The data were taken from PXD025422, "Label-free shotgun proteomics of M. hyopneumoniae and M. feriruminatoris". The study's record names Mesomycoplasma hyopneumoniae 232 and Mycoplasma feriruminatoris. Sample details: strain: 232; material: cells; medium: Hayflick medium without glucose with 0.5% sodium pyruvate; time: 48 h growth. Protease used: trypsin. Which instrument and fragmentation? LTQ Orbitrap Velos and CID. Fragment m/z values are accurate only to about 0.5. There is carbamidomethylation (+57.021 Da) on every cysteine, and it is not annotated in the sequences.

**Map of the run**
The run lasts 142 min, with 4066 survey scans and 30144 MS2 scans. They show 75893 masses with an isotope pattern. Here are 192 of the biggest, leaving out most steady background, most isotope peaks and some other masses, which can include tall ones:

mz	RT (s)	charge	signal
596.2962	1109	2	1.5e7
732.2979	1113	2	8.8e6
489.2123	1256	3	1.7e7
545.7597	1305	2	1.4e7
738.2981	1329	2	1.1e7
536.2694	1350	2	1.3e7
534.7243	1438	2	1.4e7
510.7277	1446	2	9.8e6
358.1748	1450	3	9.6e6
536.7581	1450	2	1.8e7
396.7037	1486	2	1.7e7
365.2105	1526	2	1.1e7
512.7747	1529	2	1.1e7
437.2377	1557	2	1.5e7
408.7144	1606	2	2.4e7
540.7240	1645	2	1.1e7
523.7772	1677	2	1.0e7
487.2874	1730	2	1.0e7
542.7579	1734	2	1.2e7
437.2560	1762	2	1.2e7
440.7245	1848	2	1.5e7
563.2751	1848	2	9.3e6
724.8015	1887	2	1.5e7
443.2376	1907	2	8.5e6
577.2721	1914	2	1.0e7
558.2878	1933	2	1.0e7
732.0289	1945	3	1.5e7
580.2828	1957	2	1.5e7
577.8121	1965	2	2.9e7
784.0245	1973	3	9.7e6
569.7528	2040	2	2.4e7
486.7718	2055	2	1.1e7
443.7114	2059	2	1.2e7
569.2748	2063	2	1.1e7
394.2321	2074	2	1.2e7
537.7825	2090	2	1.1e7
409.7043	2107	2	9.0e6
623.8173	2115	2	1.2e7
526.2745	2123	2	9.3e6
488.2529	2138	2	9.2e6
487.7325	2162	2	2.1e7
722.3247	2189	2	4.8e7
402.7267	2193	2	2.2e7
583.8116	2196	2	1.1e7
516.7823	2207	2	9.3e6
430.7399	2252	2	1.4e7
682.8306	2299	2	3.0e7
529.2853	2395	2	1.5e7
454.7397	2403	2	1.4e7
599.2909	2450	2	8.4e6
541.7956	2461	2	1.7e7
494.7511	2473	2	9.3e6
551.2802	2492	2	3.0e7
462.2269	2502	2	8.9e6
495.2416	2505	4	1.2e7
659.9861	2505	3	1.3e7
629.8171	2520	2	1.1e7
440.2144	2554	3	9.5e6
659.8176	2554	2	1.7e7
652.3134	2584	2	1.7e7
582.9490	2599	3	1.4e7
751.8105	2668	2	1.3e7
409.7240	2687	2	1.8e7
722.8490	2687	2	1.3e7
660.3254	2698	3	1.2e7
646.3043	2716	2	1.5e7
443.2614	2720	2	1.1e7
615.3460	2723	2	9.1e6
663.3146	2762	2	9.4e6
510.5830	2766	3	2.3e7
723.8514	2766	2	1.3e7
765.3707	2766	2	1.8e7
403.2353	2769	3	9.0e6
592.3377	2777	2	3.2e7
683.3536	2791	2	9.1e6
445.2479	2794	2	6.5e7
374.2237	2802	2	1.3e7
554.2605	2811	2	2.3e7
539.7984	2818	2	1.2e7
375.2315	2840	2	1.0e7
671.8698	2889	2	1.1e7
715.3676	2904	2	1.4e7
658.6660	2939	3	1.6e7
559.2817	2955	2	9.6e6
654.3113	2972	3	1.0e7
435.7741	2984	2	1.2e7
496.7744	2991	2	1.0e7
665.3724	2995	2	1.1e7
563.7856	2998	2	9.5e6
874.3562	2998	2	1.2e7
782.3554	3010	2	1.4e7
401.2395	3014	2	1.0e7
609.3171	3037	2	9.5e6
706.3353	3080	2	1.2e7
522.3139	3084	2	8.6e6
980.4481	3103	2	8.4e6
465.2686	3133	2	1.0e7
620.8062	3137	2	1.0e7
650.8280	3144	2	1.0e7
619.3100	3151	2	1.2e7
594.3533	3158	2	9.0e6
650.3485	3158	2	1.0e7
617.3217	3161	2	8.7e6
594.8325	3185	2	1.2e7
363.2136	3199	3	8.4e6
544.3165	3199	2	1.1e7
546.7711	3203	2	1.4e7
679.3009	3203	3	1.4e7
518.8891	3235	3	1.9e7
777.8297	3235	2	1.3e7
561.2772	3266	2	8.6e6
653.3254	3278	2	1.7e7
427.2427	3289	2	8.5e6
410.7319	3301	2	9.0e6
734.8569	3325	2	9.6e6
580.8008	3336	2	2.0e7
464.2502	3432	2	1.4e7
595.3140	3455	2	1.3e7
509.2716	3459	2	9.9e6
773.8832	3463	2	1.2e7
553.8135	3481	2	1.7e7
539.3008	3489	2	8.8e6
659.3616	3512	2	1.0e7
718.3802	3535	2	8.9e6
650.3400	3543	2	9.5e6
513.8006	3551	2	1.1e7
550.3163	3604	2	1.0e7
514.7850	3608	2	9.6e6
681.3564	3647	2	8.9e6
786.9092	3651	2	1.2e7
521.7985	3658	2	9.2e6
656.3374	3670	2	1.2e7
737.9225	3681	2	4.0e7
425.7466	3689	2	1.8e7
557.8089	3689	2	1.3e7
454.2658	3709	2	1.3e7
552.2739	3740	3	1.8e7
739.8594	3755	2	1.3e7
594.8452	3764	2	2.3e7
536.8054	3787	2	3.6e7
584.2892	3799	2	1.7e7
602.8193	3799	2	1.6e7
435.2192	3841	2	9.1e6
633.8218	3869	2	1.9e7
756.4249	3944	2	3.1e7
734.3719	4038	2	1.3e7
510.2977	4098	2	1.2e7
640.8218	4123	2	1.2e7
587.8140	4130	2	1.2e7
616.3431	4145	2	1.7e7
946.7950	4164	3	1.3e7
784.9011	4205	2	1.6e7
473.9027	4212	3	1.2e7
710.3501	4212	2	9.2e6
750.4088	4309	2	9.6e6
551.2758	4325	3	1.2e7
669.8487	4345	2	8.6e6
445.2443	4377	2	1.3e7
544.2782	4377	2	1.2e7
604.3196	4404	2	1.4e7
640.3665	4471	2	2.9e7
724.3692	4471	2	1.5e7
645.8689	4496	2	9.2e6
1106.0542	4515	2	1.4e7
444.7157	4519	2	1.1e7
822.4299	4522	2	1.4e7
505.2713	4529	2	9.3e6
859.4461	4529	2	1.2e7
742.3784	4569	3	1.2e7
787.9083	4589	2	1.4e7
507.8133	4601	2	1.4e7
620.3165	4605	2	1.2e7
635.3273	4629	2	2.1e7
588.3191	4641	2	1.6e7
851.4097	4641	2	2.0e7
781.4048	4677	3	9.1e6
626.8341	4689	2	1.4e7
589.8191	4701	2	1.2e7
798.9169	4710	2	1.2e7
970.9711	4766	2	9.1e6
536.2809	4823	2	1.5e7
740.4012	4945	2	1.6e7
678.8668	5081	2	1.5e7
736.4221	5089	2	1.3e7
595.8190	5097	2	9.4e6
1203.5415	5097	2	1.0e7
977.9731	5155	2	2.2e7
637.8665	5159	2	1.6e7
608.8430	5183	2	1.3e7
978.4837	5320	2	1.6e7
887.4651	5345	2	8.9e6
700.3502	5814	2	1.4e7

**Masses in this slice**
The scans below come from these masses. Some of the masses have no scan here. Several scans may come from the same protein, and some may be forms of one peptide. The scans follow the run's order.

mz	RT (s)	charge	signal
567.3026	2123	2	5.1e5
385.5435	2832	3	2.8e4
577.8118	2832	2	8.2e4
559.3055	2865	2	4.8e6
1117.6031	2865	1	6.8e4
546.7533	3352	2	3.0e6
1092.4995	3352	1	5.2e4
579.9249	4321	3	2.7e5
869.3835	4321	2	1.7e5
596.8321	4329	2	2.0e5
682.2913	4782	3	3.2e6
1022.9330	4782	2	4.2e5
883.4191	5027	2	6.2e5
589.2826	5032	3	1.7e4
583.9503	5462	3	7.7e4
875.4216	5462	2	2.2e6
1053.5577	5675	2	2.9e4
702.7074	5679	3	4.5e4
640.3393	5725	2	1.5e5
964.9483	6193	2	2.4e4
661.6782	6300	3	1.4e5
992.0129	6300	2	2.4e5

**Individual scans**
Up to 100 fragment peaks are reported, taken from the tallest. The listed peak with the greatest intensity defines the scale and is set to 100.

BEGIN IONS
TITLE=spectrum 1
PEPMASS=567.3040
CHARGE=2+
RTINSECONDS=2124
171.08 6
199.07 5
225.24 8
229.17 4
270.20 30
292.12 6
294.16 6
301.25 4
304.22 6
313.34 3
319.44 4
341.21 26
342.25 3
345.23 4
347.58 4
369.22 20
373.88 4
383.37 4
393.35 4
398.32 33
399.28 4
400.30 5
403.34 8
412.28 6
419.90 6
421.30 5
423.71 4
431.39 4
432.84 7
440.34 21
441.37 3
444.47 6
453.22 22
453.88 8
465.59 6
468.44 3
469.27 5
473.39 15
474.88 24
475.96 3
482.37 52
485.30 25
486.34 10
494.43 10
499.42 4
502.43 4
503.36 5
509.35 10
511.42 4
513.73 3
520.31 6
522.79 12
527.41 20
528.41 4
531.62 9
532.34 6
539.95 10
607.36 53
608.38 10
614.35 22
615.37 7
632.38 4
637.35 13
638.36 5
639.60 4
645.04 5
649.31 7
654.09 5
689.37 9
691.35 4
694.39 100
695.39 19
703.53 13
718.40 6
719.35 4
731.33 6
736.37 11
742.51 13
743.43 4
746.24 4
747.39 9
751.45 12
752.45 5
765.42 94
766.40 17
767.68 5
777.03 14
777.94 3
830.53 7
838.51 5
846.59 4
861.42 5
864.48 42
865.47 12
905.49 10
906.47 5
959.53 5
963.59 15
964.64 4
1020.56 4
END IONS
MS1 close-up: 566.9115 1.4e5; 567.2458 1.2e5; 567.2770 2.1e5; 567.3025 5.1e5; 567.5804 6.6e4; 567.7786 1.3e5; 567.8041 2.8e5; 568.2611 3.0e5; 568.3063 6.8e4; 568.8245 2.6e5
Fragment ions:
304.22  y2 +ER
403.34  y3 +V
607.36  y5 +GM[Oxidation]
694.39  y6 +S
765.42  y7 +A
864.48  y8 +V
963.59  y9 +V
482.37  y9(2+)
171.08  b2 +AV
270.20  b3 +V
369.22  b4 +V
440.34  b5 +A
527.41  b6 +S
830.53  b9 +GM[Oxidation]V
959.53  b10 +E
747.39  y7-H2O
509.35  b6-H2O
499.42  a6
441.37  b5 isotope
528.41  b6 isotope
608.38  y5 isotope
695.39  y6 isotope
766.40  y7 isotope
865.47  y8 isotope
964.64  y9 isotope
Match: AVVVASGM[Oxidation]VER [99%]
Source protein: Thioredoxin reductase (trxB, Q601C1, Mesomycoplasma hyopneumoniae)

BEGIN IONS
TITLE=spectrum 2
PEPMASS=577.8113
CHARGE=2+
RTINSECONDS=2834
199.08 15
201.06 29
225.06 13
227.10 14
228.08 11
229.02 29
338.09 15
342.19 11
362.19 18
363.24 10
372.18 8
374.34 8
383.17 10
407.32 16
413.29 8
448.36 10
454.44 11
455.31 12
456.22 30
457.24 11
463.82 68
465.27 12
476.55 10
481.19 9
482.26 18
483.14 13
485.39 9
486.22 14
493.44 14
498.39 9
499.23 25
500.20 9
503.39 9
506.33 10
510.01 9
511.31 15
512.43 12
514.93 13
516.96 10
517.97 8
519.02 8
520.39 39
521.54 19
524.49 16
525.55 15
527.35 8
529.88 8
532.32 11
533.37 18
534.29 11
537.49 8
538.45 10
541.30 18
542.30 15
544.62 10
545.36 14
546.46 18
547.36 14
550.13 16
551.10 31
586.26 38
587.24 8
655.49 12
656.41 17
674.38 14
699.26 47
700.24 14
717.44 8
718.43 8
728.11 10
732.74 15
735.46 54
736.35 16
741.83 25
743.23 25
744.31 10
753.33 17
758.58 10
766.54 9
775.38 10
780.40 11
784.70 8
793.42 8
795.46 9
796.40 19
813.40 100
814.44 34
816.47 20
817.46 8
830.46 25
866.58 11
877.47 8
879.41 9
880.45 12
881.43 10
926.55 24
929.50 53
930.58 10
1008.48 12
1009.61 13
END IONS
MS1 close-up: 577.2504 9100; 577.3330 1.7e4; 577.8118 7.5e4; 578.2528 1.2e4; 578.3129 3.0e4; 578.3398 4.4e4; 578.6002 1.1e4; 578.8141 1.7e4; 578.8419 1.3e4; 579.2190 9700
Fragment ions:
362.19  y3 +SQK
499.23  y4 +H
586.26  y5 +S
699.26  y6 +L
813.40  y7 +N
926.55  y8 +I
463.82  y8(2+)
520.39  y9(2+) +L
229.02  b2 +DL
342.19  b3 +I
456.22  b4 +N
656.41  b6 +LS
793.42  b7 +H
880.45  b8 +S
1008.48  b9 +Q
481.19  y4-H2O
482.26  y4-NH3
796.40  y7-NH3
775.38  b7-H2O
201.06  a2
457.24  b4 isotope
500.20  y4 isotope
587.24  y5 isotope
700.24  y6 isotope
814.44  y7 isotope
Match: DLINLSHSQK [99%]
Source protein: Antitoxin SocA-like Panacea domain-containing protein (mhp007, Q602E3, Mesomycoplasma hyopneumoniae)

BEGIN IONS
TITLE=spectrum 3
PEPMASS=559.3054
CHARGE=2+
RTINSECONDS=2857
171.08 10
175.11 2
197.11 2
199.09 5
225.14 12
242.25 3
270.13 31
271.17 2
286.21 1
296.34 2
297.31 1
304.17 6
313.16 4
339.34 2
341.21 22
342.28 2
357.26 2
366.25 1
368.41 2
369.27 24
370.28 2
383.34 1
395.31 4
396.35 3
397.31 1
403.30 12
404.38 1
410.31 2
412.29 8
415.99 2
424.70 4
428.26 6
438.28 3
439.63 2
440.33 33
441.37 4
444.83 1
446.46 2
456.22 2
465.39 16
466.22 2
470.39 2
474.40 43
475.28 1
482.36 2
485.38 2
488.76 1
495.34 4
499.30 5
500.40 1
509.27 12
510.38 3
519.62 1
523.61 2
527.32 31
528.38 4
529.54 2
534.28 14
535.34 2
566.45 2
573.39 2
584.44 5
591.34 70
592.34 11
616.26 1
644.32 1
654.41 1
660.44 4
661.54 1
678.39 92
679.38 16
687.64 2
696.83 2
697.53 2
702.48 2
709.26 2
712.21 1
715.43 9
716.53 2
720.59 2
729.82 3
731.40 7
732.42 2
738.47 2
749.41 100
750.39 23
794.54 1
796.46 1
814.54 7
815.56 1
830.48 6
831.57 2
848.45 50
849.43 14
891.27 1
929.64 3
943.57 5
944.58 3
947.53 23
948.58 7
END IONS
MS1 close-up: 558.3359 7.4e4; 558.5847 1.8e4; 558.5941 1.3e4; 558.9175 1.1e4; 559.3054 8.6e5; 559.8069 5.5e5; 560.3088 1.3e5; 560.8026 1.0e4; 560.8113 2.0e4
Against scan 1, this peptide measures about 16.00 Da lighter. The peaks in common include scan 1's b2, b3, b4, b5, b6, y2 and y3. Moved by the same mass: scan 1's b9 to 814.54, b10 to 943.57, y5 to 591.34, y6 to 678.39, y7 to 749.41.
Fragment ions:
304.17  y2 +ER
403.30  y3 +V
534.28  y4 +M
591.34  y5 +G
678.39  y6 +S
749.41  y7 +A
848.45  y8 +V
947.53  y9 +V
474.40  y9(2+)
171.08  b2 +AV
270.13  b3 +V
369.27  b4 +V
440.33  b5 +A
527.32  b6 +S
584.44  b7 +G
715.43  b8 +M
814.54  b9 +V
943.57  b10 +E
660.44  y6-H2O
731.40  y7-H2O
830.48  y8-H2O
465.39  y9-H2O(2+)
509.27  b6-H2O
242.25  a3
341.21  a4
412.29  a5
370.28  b4 isotope
404.38  y3 isotope
441.37  b5 isotope
510.38  b6-H2O isotope
528.38  b6 isotope
535.34  y4 isotope
592.34  y5 isotope
661.54  y6-H2O isotope
679.38  y6 isotope
716.53  b8 isotope
750.39  y7 isotope
815.56  b9 isotope
831.57  y8-H2O isotope
849.43  y8 isotope
944.58  b10 isotope
948.58  y9 isotope
Match: AVVVASGMVER [99%]
Source protein: Thioredoxin reductase (trxB, Q601C1, Mesomycoplasma hyopneumoniae)

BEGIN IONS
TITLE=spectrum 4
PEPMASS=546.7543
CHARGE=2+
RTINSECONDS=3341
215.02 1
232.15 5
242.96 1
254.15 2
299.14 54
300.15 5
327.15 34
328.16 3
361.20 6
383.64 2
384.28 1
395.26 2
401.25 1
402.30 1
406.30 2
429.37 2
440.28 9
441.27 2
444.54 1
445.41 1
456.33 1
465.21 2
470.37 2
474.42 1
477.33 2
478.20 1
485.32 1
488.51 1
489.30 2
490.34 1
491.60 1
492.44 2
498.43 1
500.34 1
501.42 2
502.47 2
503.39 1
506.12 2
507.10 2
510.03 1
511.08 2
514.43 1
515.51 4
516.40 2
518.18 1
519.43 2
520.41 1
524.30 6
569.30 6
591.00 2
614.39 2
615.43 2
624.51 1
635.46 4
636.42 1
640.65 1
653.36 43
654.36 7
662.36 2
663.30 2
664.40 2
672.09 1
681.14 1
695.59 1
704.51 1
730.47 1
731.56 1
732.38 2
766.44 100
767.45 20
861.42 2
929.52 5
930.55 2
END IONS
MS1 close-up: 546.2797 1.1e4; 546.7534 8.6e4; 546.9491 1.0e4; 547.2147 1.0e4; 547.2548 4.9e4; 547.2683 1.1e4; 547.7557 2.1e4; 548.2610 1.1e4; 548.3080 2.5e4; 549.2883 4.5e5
Fragment ions:
232.15  y2 +GR
361.20  y3 +E
524.30  y4 +Y
653.36  y5 +E
766.44  y6 +L
929.52  y7 +Y
327.15  b2 +YY
440.28  b3 +L
569.30  b4 +E
635.46  y5-H2O
299.14  a2
441.27  b3 isotope
636.42  y5-H2O isotope
654.36  y5 isotope
767.45  y6 isotope
930.55  y7 isotope
Match: YYLEYEGR [99%]
Source protein: Thioredoxin reductase (trxB, Q601C1, Mesomycoplasma hyopneumoniae)

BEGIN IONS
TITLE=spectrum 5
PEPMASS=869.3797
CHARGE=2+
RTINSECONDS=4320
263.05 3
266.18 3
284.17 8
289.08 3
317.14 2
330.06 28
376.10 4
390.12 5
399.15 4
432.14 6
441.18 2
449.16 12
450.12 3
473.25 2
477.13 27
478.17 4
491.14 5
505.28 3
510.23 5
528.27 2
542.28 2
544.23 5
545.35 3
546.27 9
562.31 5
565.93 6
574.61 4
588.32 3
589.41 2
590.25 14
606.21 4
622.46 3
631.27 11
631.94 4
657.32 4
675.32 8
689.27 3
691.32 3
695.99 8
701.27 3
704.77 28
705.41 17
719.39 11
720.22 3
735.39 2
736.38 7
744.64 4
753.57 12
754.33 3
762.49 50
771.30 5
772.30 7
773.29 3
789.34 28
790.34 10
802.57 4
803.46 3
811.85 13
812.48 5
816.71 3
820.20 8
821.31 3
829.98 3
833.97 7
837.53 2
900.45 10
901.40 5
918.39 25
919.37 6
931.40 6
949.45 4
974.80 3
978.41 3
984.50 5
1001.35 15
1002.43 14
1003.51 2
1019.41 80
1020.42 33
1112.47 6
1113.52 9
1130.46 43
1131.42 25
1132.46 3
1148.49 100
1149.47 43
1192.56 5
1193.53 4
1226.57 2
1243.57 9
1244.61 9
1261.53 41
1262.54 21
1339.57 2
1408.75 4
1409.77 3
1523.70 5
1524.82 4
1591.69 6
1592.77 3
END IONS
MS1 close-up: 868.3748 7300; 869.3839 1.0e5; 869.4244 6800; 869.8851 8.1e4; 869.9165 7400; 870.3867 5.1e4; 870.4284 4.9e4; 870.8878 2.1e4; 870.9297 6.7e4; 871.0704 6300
Fragment ions:
284.17  y2 +HK
399.15  y3 +D
546.27  y4 +F
675.32  y5 +E
789.34  y6 +N
918.39  y7 +E
1019.41  y8 +T
510.23  y8(2+)
1148.49  y9 +E
1261.53  y10 +I
631.27  y10(2+)
1408.75  y11 +F
704.77  y11(2+)
1523.70  y12 +D
762.49  y12(2+)
811.85  y13(2+) +V
330.06  b3 +DVD
477.13  b4 +F
590.25  b5 +I
719.39  b6 +E
949.45  b8 +TE
1192.56  b10 +NE
1339.57  b11 +F
1591.69  b13 +DH
266.18  y2-H2O
528.27  y4-H2O
657.32  y5-H2O
771.30  y6-H2O
772.30  y6-NH3
900.45  y7-H2O
1001.35  y8-H2O
1130.46  y9-H2O
1243.57  y10-H2O
695.99  y11-H2O(2+)
701.27  b6-H2O
931.40  b8-H2O
449.16  a4
562.31  a5
691.32  a6
478.17  b4 isotope
720.22  b6 isotope
773.29  y6-NH3 isotope
790.34  y6 isotope
919.37  y7 isotope
1020.42  y8 isotope
1149.47  y9 isotope
1193.53  b10 isotope
1262.54  y10 isotope
1409.77  y11 isotope
1524.82  y12 isotope
1592.77  b13 isotope
Match: DVDFIETENEFDHK [99%]
Source protein: Thioredoxin reductase (trxB, Q601C1, Mesomycoplasma hyopneumoniae)

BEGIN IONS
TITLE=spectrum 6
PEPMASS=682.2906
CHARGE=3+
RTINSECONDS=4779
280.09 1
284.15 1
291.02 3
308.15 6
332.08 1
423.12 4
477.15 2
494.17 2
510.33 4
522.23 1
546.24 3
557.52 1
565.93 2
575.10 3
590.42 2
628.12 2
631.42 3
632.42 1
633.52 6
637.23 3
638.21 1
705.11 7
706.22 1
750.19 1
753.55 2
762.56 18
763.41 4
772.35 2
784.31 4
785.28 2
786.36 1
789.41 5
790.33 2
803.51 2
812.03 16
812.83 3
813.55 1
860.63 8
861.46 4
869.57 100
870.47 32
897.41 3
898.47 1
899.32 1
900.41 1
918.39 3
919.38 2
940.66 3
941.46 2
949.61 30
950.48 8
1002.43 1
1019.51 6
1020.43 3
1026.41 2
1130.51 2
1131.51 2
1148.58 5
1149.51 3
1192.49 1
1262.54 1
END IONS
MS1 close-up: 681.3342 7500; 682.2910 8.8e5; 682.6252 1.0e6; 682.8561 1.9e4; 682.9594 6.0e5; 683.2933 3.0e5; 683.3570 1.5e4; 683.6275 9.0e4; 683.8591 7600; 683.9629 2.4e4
Against scan 5, this peptide measures about 307.11 Da heavier. The peaks in common include that scan's y7, y8, y8(2+), y9, y10(2+), y11(2+), y12(2+) and y13(2+). Moved by the same mass: that scan's b3 to 637.23 (b5 here), b4 to 784.31 (b6 here), b5 to 897.41 (b7 here), b6 to 1026.41 (b8 here).
Fragment ions:
546.24  y4
789.41  y6 +NE
918.39  y7 +E
1019.51  y8 +T
510.33  y8(2+)
1148.58  y9 +E
631.42  y10(2+) +I
705.11  y11(2+) +F
762.56  y12(2+) +D
812.03  y13(2+) +V
869.57  y14(2+) +D
949.61  y15(2+) +C
308.15  b2 +FC
423.12  b3 +D
637.23  b5 +VD
784.31  b6 +F
897.41  b7 +I
1026.41  b8 +E
638.21  b5 isotope
785.28  b6 isotope
790.33  y6 isotope
898.47  b7 isotope
919.38  y7 isotope
1020.43  y8 isotope
1149.51  y9 isotope
Match: FCDVDFIETENEFDHK [99%]
Source protein: Thioredoxin reductase (trxB, Q601C1, Mesomycoplasma hyopneumoniae)

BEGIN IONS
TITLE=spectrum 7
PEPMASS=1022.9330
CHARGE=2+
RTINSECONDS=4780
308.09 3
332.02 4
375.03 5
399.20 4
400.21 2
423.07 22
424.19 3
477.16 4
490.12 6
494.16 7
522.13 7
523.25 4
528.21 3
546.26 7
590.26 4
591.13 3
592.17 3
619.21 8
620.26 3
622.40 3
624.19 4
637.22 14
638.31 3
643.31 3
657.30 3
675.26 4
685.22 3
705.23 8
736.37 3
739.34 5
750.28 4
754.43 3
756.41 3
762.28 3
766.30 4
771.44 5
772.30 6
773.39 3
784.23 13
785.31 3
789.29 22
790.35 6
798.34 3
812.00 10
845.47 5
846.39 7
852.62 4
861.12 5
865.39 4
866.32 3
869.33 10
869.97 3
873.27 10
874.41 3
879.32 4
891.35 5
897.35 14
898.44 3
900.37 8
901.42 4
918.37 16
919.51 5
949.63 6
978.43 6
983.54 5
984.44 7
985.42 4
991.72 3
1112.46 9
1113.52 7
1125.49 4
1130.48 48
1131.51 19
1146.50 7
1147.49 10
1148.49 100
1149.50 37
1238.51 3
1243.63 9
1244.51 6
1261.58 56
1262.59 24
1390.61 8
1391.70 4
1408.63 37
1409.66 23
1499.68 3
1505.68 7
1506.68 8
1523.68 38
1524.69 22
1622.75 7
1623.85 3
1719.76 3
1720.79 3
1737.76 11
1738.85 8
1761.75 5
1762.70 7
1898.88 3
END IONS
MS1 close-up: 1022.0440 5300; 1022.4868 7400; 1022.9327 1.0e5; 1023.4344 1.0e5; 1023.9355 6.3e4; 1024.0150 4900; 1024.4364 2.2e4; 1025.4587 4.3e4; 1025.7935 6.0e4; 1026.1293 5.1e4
Same neutral mass as scan 6, in a different charge state and at about the same time. The peaks in common include that scan's b5, b6, b7, y4, y6, y7, y9 and y13(2+).
Fragment ions:
399.20  y3 +DHK
546.26  y4 +F
675.26  y5 +E
789.29  y6 +N
918.37  y7 +E
1148.49  y9 +ET
1261.58  y10 +I
1408.63  y11 +F
1523.68  y12 +D
1622.75  y13 +V
812.00  y13(2+)
1737.76  y14 +D
308.09  b2 +FC
423.07  b3 +D
522.13  b4 +V
637.22  b5 +D
784.23  b6 +F
897.35  b7 +I
1499.68  b12
1761.75  b14 +FD
1898.88  b15 +H
528.21  y4-H2O
657.30  y5-H2O
772.30  y6-NH3
900.37  y7-H2O
1130.48  y9-H2O
1243.63  y10-H2O
1390.61  y11-H2O
1505.68  y12-H2O
1506.68  y12-NH3
1719.76  y14-H2O
619.21  b5-H2O
766.30  b6-H2O
879.32  b7-H2O
1238.51  b10-H2O
494.16  a4
869.33  a7 or y14(2+)
424.19  b3 isotope
620.26  b5-H2O isotope
638.31  b5 isotope
773.39  y6-NH3 isotope
785.31  b6 isotope
790.35  y6 isotope
898.44  b7 isotope
919.51  y7 isotope
1131.51  y9-H2O isotope
1149.50  y9 isotope
1262.59  y10 isotope
1409.66  y11 isotope
1524.69  y12 isotope
1623.85  y13 isotope
1738.85  y14 isotope
1762.70  b14 isotope
Match: FCDVDFIETENEFDHK [99%]
Source protein: Thioredoxin reductase (trxB, Q601C1, Mesomycoplasma hyopneumoniae)

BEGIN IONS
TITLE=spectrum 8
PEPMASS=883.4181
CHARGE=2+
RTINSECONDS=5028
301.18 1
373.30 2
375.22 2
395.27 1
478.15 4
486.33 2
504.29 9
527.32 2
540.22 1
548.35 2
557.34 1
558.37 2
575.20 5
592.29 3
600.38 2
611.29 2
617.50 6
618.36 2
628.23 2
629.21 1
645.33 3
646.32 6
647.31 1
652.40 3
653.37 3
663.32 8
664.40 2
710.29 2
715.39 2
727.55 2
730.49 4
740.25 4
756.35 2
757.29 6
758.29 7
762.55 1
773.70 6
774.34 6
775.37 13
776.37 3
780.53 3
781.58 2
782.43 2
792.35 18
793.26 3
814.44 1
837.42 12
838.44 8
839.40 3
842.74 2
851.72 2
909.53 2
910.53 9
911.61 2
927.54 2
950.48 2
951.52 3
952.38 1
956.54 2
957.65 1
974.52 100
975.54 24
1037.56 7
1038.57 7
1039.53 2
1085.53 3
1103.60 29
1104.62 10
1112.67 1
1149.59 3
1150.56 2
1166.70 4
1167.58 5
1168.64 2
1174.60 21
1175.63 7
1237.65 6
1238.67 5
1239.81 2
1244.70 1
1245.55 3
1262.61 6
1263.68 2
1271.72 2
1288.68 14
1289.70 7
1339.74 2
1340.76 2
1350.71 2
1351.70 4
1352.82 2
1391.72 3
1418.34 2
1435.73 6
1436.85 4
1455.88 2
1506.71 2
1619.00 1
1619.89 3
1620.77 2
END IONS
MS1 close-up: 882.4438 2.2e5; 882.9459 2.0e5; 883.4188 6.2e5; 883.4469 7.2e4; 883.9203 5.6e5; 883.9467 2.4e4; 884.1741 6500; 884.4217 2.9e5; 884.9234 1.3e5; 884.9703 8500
Fragment ions:
375.22  y3 +DLK
504.29  y4 +E
617.50  y5 +I
730.49  y6 +L
974.52  y8 +PM[Oxidation]
1103.60  y9 +E
1174.60  y10 +A
1288.68  y11 +N
1435.73  y12 +F
478.15  b4
592.29  b5 +N
663.32  b6 +A
792.35  b7 +E
1149.59  b10 +PM[Oxidation]L
1262.61  b11 +I
1391.72  b12 +E
1506.71  b13 +D
1619.89  b14 +L
956.54  y8-H2O
1085.53  y9-H2O
575.20  b5-NH3
645.33  b6-H2O
646.32  b6-NH3
774.34  b7-H2O
775.37  b7-NH3
1245.55  b11-NH3
618.36  y5 isotope
647.31  b6-NH3 isotope
664.40  b6 isotope
776.37  b7-NH3 isotope
793.26  b7 isotope
957.65  y8-H2O isotope
975.54  y8 isotope
1104.62  y9 isotope
1150.56  b10 isotope
1175.63  y10 isotope
1263.68  b11 isotope
1289.70  y11 isotope
1436.85  y12 isotope
1620.77  b14 isotope
Match: DSQFNAEPM[Oxidation]LIEDLK [99%]
Source protein: Thioredoxin reductase (trxB, Q601C1, Mesomycoplasma hyopneumoniae)

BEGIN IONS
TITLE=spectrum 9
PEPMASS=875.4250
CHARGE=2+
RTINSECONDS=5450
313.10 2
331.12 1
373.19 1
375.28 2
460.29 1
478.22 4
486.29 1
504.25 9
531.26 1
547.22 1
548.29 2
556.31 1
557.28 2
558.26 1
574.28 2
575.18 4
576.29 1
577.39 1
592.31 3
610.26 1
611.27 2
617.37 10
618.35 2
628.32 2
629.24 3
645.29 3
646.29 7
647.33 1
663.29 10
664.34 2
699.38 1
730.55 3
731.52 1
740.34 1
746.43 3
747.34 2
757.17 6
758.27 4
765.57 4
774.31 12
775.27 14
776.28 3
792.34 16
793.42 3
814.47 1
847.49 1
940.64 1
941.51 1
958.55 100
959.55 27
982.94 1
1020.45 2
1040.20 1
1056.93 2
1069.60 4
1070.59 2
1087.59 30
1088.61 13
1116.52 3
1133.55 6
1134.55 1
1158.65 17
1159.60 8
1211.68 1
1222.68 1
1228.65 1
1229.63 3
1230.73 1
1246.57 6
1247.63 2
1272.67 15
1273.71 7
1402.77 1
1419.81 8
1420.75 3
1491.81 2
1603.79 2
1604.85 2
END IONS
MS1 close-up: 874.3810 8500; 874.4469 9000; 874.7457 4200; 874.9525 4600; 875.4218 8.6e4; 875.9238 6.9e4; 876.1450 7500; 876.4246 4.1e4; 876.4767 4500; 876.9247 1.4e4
Against scan 8, the neutral mass is about 15.99 Da lighter. Recurring here: scan 8's b4, b5, b6, b7, y3, y4, y5 and y6. Shifted by that mass: that scan's b10 to 1133.55, b11 to 1246.57, b14 to 1603.79, y8 to 958.55, y9 to 1087.59.
Fragment ions:
375.28  y3 +DLK
504.25  y4 +E
617.37  y5 +I
730.55  y6 +L
958.55  y8 +PM
1087.59  y9 +E
1158.65  y10 +A
1272.67  y11 +N
1419.81  y12 +F
478.22  b4
592.31  b5 +N
663.29  b6 +A
792.34  b7 +E
1020.45  b9 +PM
1133.55  b10 +L
1246.57  b11 +I
1603.79  b14 +EDL
1069.60  y9-H2O
765.57  y13-H2O(2+)
575.18  b5-NH3
645.29  b6-H2O
646.29  b6-NH3
774.31  b7-H2O
775.27  b7-NH3
1116.52  b10-NH3
1229.63  b11-NH3
576.29  b5-NH3 isotope
618.35  y5 isotope
647.33  b6-NH3 isotope
664.34  b6 isotope
731.52  y6 isotope
776.28  b7-NH3 isotope
793.42  b7 isotope
959.55  y8 isotope
1088.61  y9 isotope
1134.55  b10 isotope
1159.60  y10 isotope
1230.73  b11-NH3 isotope
1247.63  b11 isotope
1273.71  y11 isotope
1420.75  y12 isotope
1604.85  b14 isotope
Match: DSQFNAEPMLIEDLK [99%]
Source protein: Thioredoxin reductase (trxB, Q601C1, Mesomycoplasma hyopneumoniae)

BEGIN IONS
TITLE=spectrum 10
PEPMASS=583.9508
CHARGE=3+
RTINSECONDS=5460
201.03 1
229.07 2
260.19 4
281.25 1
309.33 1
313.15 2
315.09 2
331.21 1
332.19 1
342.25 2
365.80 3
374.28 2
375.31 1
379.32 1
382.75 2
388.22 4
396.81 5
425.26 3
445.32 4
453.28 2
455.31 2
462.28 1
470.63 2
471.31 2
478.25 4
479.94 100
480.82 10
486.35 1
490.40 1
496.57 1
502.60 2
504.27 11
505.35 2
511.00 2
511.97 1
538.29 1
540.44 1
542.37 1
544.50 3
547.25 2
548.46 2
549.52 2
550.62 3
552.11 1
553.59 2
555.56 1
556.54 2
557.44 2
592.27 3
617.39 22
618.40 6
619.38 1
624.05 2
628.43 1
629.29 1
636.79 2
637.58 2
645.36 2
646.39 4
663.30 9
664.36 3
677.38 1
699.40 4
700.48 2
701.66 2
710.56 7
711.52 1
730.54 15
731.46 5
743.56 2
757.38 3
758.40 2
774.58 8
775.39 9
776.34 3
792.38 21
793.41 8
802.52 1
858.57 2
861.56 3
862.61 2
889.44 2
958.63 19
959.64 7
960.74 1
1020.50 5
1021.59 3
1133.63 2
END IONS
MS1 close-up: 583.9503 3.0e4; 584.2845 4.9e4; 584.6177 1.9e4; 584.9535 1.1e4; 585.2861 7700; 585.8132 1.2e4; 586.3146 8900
Same neutral mass as scan 9, in a different charge state and at about the same time. Recurring here: that scan's b5, b6, b7, b9, y4, y5, y6 and y8.
Fragment ions:
260.19  y2 +LK
504.27  y4 +ED
617.39  y5 +I
730.54  y6 +L
365.80  y6(2+)
861.56  y7 +M
958.63  y8 +P
479.94  y8(2+)
544.50  y9(2+) +E
636.79  y11(2+) +NA
710.56  y12(2+) +F
774.58  y13(2+) +Q
478.25  b4
592.27  b5 +N
663.30  b6 +A
792.38  b7 +E
396.81  b7(2+)
889.44  b8 +P
445.32  b8(2+)
1020.50  b9 +M
511.00  b9(2+)
646.39  b6-NH3
775.39  b7-NH3
505.35  y4 isotope
618.40  y5 isotope
664.36  b6 isotope
731.46  y6 isotope
776.34  b7-NH3 isotope
862.61  y7 isotope
959.64  y8 isotope
1021.59  b9 isotope
Match: DSQFNAEPMLIEDLK [99%]
Source protein: Thioredoxin reductase (trxB, Q601C1, Mesomycoplasma hyopneumoniae)

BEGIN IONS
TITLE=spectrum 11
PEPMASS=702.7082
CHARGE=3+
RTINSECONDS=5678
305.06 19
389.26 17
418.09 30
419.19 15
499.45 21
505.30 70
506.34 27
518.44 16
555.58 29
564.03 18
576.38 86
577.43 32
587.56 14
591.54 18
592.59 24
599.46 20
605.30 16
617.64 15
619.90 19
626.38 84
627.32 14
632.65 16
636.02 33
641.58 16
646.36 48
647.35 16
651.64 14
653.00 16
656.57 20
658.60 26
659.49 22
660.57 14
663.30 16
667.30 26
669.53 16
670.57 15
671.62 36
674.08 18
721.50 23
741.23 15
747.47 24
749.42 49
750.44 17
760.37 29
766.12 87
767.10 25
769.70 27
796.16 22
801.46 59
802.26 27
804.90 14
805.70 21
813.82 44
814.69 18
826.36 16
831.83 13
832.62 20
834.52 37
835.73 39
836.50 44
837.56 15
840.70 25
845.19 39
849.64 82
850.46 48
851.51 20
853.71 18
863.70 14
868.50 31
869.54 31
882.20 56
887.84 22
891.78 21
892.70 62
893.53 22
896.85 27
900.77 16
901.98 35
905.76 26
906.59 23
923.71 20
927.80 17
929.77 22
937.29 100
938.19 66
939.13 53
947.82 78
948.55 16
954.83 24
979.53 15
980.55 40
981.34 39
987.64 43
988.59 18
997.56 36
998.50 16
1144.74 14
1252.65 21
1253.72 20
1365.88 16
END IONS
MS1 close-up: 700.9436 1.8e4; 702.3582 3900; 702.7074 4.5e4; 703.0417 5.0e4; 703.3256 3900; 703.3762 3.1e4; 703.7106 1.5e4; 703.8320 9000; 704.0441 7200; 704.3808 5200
Fragment ions:
305.06  y3 +ASK
505.30  y5 +SI
576.38  y6 +A
836.50  y8 +FL
980.55  y10 +GS
555.58  y11(2+) +E
619.90  y12(2+) +E
669.53  y13(2+) +V
805.70  y16(2+) +NSA
947.82  y20(2+)
868.50  b10
997.56  b11 +E
499.45  b11(2+)
564.03  b12(2+) +E
592.59  b13(2+) +G
636.02  b14(2+) +S
766.12  b16(2+) +FL
801.46  b17(2+) +A
845.19  b18(2+) +S
937.29  b20(2+) +IA
979.53  b11-H2O
1252.65  b14-H2O
892.70  b19-H2O(2+)
506.34  y5 isotope
577.43  y6 isotope
837.56  y8 isotope
998.50  b11 isotope
1253.72  b14-H2O isotope
Match: IVIGGGNSAVEEGSFLASIASK [99%]
Source protein: Thioredoxin reductase (trxB, Q601C1, Mesomycoplasma hyopneumoniae)

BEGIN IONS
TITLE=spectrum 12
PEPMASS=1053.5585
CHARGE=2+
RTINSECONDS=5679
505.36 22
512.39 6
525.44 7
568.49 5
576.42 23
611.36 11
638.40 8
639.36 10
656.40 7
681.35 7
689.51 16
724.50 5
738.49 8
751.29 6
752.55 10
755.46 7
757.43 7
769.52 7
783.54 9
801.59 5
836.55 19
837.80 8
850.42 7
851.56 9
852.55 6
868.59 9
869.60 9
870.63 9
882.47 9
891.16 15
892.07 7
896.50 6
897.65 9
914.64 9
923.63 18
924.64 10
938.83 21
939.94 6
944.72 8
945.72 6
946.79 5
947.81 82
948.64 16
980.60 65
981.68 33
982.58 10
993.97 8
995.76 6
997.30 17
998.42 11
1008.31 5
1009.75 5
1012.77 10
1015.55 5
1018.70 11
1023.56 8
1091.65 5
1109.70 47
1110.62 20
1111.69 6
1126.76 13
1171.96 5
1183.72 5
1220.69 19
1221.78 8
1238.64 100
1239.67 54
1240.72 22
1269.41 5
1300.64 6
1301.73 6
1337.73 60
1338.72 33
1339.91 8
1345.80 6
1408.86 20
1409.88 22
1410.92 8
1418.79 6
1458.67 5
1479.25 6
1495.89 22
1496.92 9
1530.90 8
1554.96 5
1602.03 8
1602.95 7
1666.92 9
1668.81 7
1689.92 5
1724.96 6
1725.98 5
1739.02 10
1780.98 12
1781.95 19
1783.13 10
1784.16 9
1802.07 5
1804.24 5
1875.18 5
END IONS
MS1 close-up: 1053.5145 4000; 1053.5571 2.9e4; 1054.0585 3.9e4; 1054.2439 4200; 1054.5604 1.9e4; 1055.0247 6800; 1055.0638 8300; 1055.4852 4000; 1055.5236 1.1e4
The same neutral mass as scan 11, at another charge and at about the same time. Recurring here: that scan's b10, y5, y6, y8, y10 and y20(2+).
Fragment ions:
505.36  y5
576.42  y6 +A
689.51  y7 +L
836.55  y8 +F
923.63  y9 +S
980.60  y10 +G
1109.70  y11 +E
1238.64  y12 +E
1337.73  y13 +V
1408.86  y14 +A
1495.89  y15 +S
1666.92  y17 +GN
1780.98  y19 +GG
891.16  y19(2+)
947.81  y20(2+) +I
997.30  y21(2+) +V
611.36  b7
769.52  b9 +SA
868.59  b10 +V
1126.76  b12 +EE
1183.72  b13 +G
1530.90  b16 +SFL
1602.03  b17 +A
1802.07  b19 +SI
1091.65  y11-H2O
1220.69  y12-H2O
681.35  b8-NH3
752.55  b9-NH3
851.56  b10-NH3
924.64  y9 isotope
981.68  y10 isotope
1110.62  y11 isotope
1221.78  y12-H2O isotope
1239.67  y12 isotope
1338.72  y13 isotope
1409.88  y14 isotope
1496.92  y15 isotope
1602.95  b17 isotope
Match: IVIGGGNSAVEEGSFLASIASK [99%]
Source protein: Thioredoxin reductase (trxB, Q601C1, Mesomycoplasma hyopneumoniae)

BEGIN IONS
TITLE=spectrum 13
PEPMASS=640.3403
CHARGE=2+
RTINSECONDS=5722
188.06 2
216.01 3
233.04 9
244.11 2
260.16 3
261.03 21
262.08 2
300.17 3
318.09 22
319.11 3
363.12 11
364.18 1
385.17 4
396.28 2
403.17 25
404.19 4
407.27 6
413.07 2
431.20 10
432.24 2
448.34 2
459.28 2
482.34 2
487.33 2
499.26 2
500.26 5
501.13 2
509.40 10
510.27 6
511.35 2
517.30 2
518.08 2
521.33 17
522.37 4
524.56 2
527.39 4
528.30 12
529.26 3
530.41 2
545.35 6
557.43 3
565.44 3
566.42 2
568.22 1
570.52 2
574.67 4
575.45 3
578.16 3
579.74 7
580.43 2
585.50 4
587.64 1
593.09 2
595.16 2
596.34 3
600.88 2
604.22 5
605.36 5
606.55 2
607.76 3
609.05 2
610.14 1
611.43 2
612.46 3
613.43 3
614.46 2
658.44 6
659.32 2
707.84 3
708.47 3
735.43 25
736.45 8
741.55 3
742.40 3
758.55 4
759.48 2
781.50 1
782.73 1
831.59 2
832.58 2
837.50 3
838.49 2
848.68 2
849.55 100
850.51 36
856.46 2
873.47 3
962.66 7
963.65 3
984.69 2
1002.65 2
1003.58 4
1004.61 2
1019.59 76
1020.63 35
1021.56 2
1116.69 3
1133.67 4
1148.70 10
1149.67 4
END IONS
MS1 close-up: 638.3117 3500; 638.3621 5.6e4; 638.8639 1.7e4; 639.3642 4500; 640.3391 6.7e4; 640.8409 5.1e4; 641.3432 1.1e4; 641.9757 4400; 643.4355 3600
Fragment ions:
260.16  y2 +LK
407.27  y3 +F
521.33  y4 +N
735.43  y6 +IT
849.55  y7 +N
962.66  y8 +I
1019.59  y9 +G
1148.70  y10 +E
261.03  b2 +ME
318.09  b3 +G
431.20  b4 +I
545.35  b5 +N
658.44  b6 +I
873.47  b8 +TN
1133.67  b10 +FL
831.59  y7-H2O
300.17  b3-H2O
528.30  b5-NH3
742.40  b7-NH3
1003.58  b9-NH3
233.04  a2
403.17  a4
432.24  b4 isotope
522.37  y4 isotope
529.26  b5-NH3 isotope
659.32  b6 isotope
736.45  y6 isotope
850.51  y7 isotope
963.65  y8 isotope
1004.61  b9-NH3 isotope
1020.63  y9 isotope
1149.67  y10 isotope
Match: MEGINITNFLK [99%]
Source protein: Antitoxin SocA-like Panacea domain-containing protein (mhp007, Q602E3, Mesomycoplasma hyopneumoniae)

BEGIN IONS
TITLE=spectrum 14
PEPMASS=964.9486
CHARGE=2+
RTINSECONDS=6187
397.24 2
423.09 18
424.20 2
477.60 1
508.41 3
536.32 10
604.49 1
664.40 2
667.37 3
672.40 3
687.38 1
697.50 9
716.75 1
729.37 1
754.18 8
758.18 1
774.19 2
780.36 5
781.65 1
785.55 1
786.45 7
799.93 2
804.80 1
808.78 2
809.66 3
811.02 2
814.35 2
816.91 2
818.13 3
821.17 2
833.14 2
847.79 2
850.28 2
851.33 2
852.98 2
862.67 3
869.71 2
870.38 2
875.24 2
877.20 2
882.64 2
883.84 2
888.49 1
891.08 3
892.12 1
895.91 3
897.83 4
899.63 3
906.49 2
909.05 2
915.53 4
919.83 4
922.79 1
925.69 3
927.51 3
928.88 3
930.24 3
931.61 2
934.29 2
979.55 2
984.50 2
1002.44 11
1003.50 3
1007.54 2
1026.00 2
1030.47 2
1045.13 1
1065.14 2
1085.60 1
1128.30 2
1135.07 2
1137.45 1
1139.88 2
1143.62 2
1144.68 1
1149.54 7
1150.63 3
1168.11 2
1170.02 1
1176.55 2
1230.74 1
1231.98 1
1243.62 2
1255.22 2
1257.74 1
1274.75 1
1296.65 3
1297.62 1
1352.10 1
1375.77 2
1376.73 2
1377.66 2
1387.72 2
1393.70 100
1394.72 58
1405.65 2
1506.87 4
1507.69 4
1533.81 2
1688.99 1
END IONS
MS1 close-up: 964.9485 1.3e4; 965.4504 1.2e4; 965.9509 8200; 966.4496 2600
Fragment ions:
672.40  y5
786.45  y6 +N
915.53  y7 +E
1002.44  y8 +S
1149.54  y9 +F
1296.65  y10 +F
1393.70  y11 +P
697.50  y11(2+)
1506.87  y12 +I
754.18  y12(2+)
818.13  y13(2+) +Q
423.09  b3 +MYQ
536.32  b4 +I
780.36  b6 +PF
927.51  b7 +F
424.20  b3 isotope
1003.50  y8 isotope
1150.63  y9 isotope
1297.62  y10 isotope
1394.72  y11 isotope
1507.69  y12 isotope
Match: MYQIPFFSENFQSYK [99%]
Source protein: Antitoxin SocA-like Panacea domain-containing protein (mhp007, Q602E3, Mesomycoplasma hyopneumoniae)

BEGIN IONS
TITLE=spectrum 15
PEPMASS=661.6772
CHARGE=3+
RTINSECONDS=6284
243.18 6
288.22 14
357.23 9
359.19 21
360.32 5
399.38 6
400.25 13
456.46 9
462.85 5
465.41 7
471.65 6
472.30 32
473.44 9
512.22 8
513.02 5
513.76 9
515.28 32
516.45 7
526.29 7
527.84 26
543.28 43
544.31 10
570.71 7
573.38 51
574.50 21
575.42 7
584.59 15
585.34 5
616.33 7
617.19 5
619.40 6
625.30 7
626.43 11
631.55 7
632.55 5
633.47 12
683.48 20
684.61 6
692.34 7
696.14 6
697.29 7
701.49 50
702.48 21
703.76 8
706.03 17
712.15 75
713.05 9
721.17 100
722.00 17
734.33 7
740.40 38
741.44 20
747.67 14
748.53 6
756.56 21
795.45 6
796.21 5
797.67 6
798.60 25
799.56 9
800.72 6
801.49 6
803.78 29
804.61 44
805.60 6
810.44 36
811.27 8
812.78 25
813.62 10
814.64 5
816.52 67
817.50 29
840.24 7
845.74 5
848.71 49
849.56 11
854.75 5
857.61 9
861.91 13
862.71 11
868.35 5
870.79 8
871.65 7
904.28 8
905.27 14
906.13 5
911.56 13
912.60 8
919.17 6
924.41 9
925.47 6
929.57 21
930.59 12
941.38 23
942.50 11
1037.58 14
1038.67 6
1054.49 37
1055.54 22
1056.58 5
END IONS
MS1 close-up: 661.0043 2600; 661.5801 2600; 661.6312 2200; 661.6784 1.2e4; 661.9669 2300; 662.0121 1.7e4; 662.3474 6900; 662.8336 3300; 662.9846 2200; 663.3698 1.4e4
Fragment ions:
288.22  y2 +LR
359.19  y3 +A
472.30  y4 +L
573.38  y5 +T
701.49  y7 +GA
816.52  y8 +D
929.57  y9 +I
465.41  y9(2+)
721.17  y14(2+)
243.18  b2 +IE
357.23  b3 +N
543.28  b4 +W
941.38  b8
1054.49  b9 +I
527.84  b9(2+)
584.59  b10(2+) +I
706.03  b13(2+) +DGA
756.56  b14(2+) +T
848.71  b16(2+) +LA
905.27  b17(2+) +L
626.43  y6-H2O
683.48  y7-H2O
911.56  y9-H2O
456.46  y9-H2O(2+)
526.29  b4-NH3
924.41  b8-NH3
515.28  a4
360.32  y3 isotope
473.44  y4 isotope
544.31  b4 isotope
574.50  y5 isotope
684.61  y7-H2O isotope
702.48  y7 isotope
817.50  y8 isotope
912.60  y9-H2O isotope
925.47  b8-NH3 isotope
930.59  y9 isotope
942.50  b8 isotope
1055.54  b9 isotope
Match: IENWPGDEIIDGATLALR [99%]
Source protein: Thioredoxin reductase (trxB, Q601C1, Mesomycoplasma hyopneumoniae)

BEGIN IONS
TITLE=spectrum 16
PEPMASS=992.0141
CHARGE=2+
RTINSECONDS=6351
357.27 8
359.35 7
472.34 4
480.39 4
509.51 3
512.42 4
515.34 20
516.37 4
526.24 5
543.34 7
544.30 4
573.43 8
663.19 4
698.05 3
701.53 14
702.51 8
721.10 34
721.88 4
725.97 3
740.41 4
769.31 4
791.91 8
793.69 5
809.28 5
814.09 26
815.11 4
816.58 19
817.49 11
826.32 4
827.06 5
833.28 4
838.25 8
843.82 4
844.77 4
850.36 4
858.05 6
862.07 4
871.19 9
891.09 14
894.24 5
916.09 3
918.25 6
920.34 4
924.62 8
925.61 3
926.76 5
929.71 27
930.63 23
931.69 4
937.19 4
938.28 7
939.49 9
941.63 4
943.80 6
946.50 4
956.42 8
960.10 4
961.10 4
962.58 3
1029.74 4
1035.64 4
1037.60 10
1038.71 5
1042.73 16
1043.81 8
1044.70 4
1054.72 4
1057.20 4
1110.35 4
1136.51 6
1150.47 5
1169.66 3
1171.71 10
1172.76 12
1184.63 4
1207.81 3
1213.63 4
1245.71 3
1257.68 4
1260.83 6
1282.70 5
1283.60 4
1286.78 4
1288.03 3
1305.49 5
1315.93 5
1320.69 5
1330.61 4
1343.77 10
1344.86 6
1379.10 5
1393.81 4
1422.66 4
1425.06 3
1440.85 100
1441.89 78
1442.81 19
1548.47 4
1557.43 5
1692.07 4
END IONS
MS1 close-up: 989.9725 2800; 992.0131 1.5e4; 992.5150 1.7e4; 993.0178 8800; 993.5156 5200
Same neutral mass as scan 15, in a different charge state. The peaks in common include scan 15's b8, y3, y4, y5, y7, y8, y9 and y14(2+).
Fragment ions:
359.35  y3 +ALR
472.34  y4 +L
573.43  y5 +T
701.53  y7 +GA
816.58  y8 +D
929.71  y9 +I
1042.73  y10 +I
1171.71  y11 +E
1286.78  y12 +D
1343.77  y13 +G
1440.85  y14 +P
721.10  y14(2+)
814.09  y15(2+) +W
871.19  y16(2+) +N
357.27  b3 +IEN
543.34  b4 +W
941.63  b8
1282.70  b11 +IID
526.24  b4-NH3
1037.60  b9-NH3
515.34  a4
702.51  y7 isotope
817.49  y8 isotope
1038.71  b9-NH3 isotope
1043.81  y10 isotope
1283.60  b11 isotope
1344.86  y13 isotope
1441.89  y14 isotope
Match: IENWPGDEIIDGATLALR [99%]
Source protein: Thioredoxin reductase (trxB, Q601C1, Mesomycoplasma hyopneumoniae)

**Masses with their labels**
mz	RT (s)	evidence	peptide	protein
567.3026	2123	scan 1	AVVVASGM[Oxidation]VER	trxB
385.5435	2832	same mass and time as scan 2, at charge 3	DLINLSHSQK	mhp007
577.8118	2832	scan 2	DLINLSHSQK	mhp007
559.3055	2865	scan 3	AVVVASGMVER	trxB
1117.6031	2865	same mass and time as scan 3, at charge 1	AVVVASGMVER	trxB
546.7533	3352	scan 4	YYLEYEGR	trxB
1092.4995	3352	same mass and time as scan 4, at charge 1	YYLEYEGR	trxB
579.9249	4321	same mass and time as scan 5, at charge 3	DVDFIETENEFDHK	trxB
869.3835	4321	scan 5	DVDFIETENEFDHK	trxB
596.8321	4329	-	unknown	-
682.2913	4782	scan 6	FCDVDFIETENEFDHK	trxB
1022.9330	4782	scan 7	FCDVDFIETENEFDHK	trxB
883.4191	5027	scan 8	DSQFNAEPM[Oxidation]LIEDLK	trxB
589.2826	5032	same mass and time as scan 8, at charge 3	DSQFNAEPM[Oxidation]LIEDLK	trxB
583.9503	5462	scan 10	DSQFNAEPMLIEDLK	trxB
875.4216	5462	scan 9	DSQFNAEPMLIEDLK	trxB
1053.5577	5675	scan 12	IVIGGGNSAVEEGSFLASIASK	trxB
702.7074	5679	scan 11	IVIGGGNSAVEEGSFLASIASK	trxB
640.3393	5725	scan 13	MEGINITNFLK	mhp007
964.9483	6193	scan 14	MYQIPFFSENFQSYK	mhp007
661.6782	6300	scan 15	IENWPGDEIIDGATLALR	trxB
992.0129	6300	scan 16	IENWPGDEIIDGATLALR	trxB

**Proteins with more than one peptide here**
- Scans 1, 3, 4, 5, 6, 7, 8, 9, 10, 11, 12, 15 and 16: 7 peptides of Thioredoxin reductase (trxB, Q601C1, Mesomycoplasma hyopneumoniae). These scans cover residues 47-64, 78-93, 106-116, 123-130, 149-170 and 177-191 of its 305 residues.
- Scans 2, 13 and 14: 3 peptides of Antitoxin SocA-like Panacea domain-containing protein (mhp007, Q602E3, Mesomycoplasma hyopneumoniae). These scans cover residues 1-11, 45-59 and 150-159 of its 189 residues.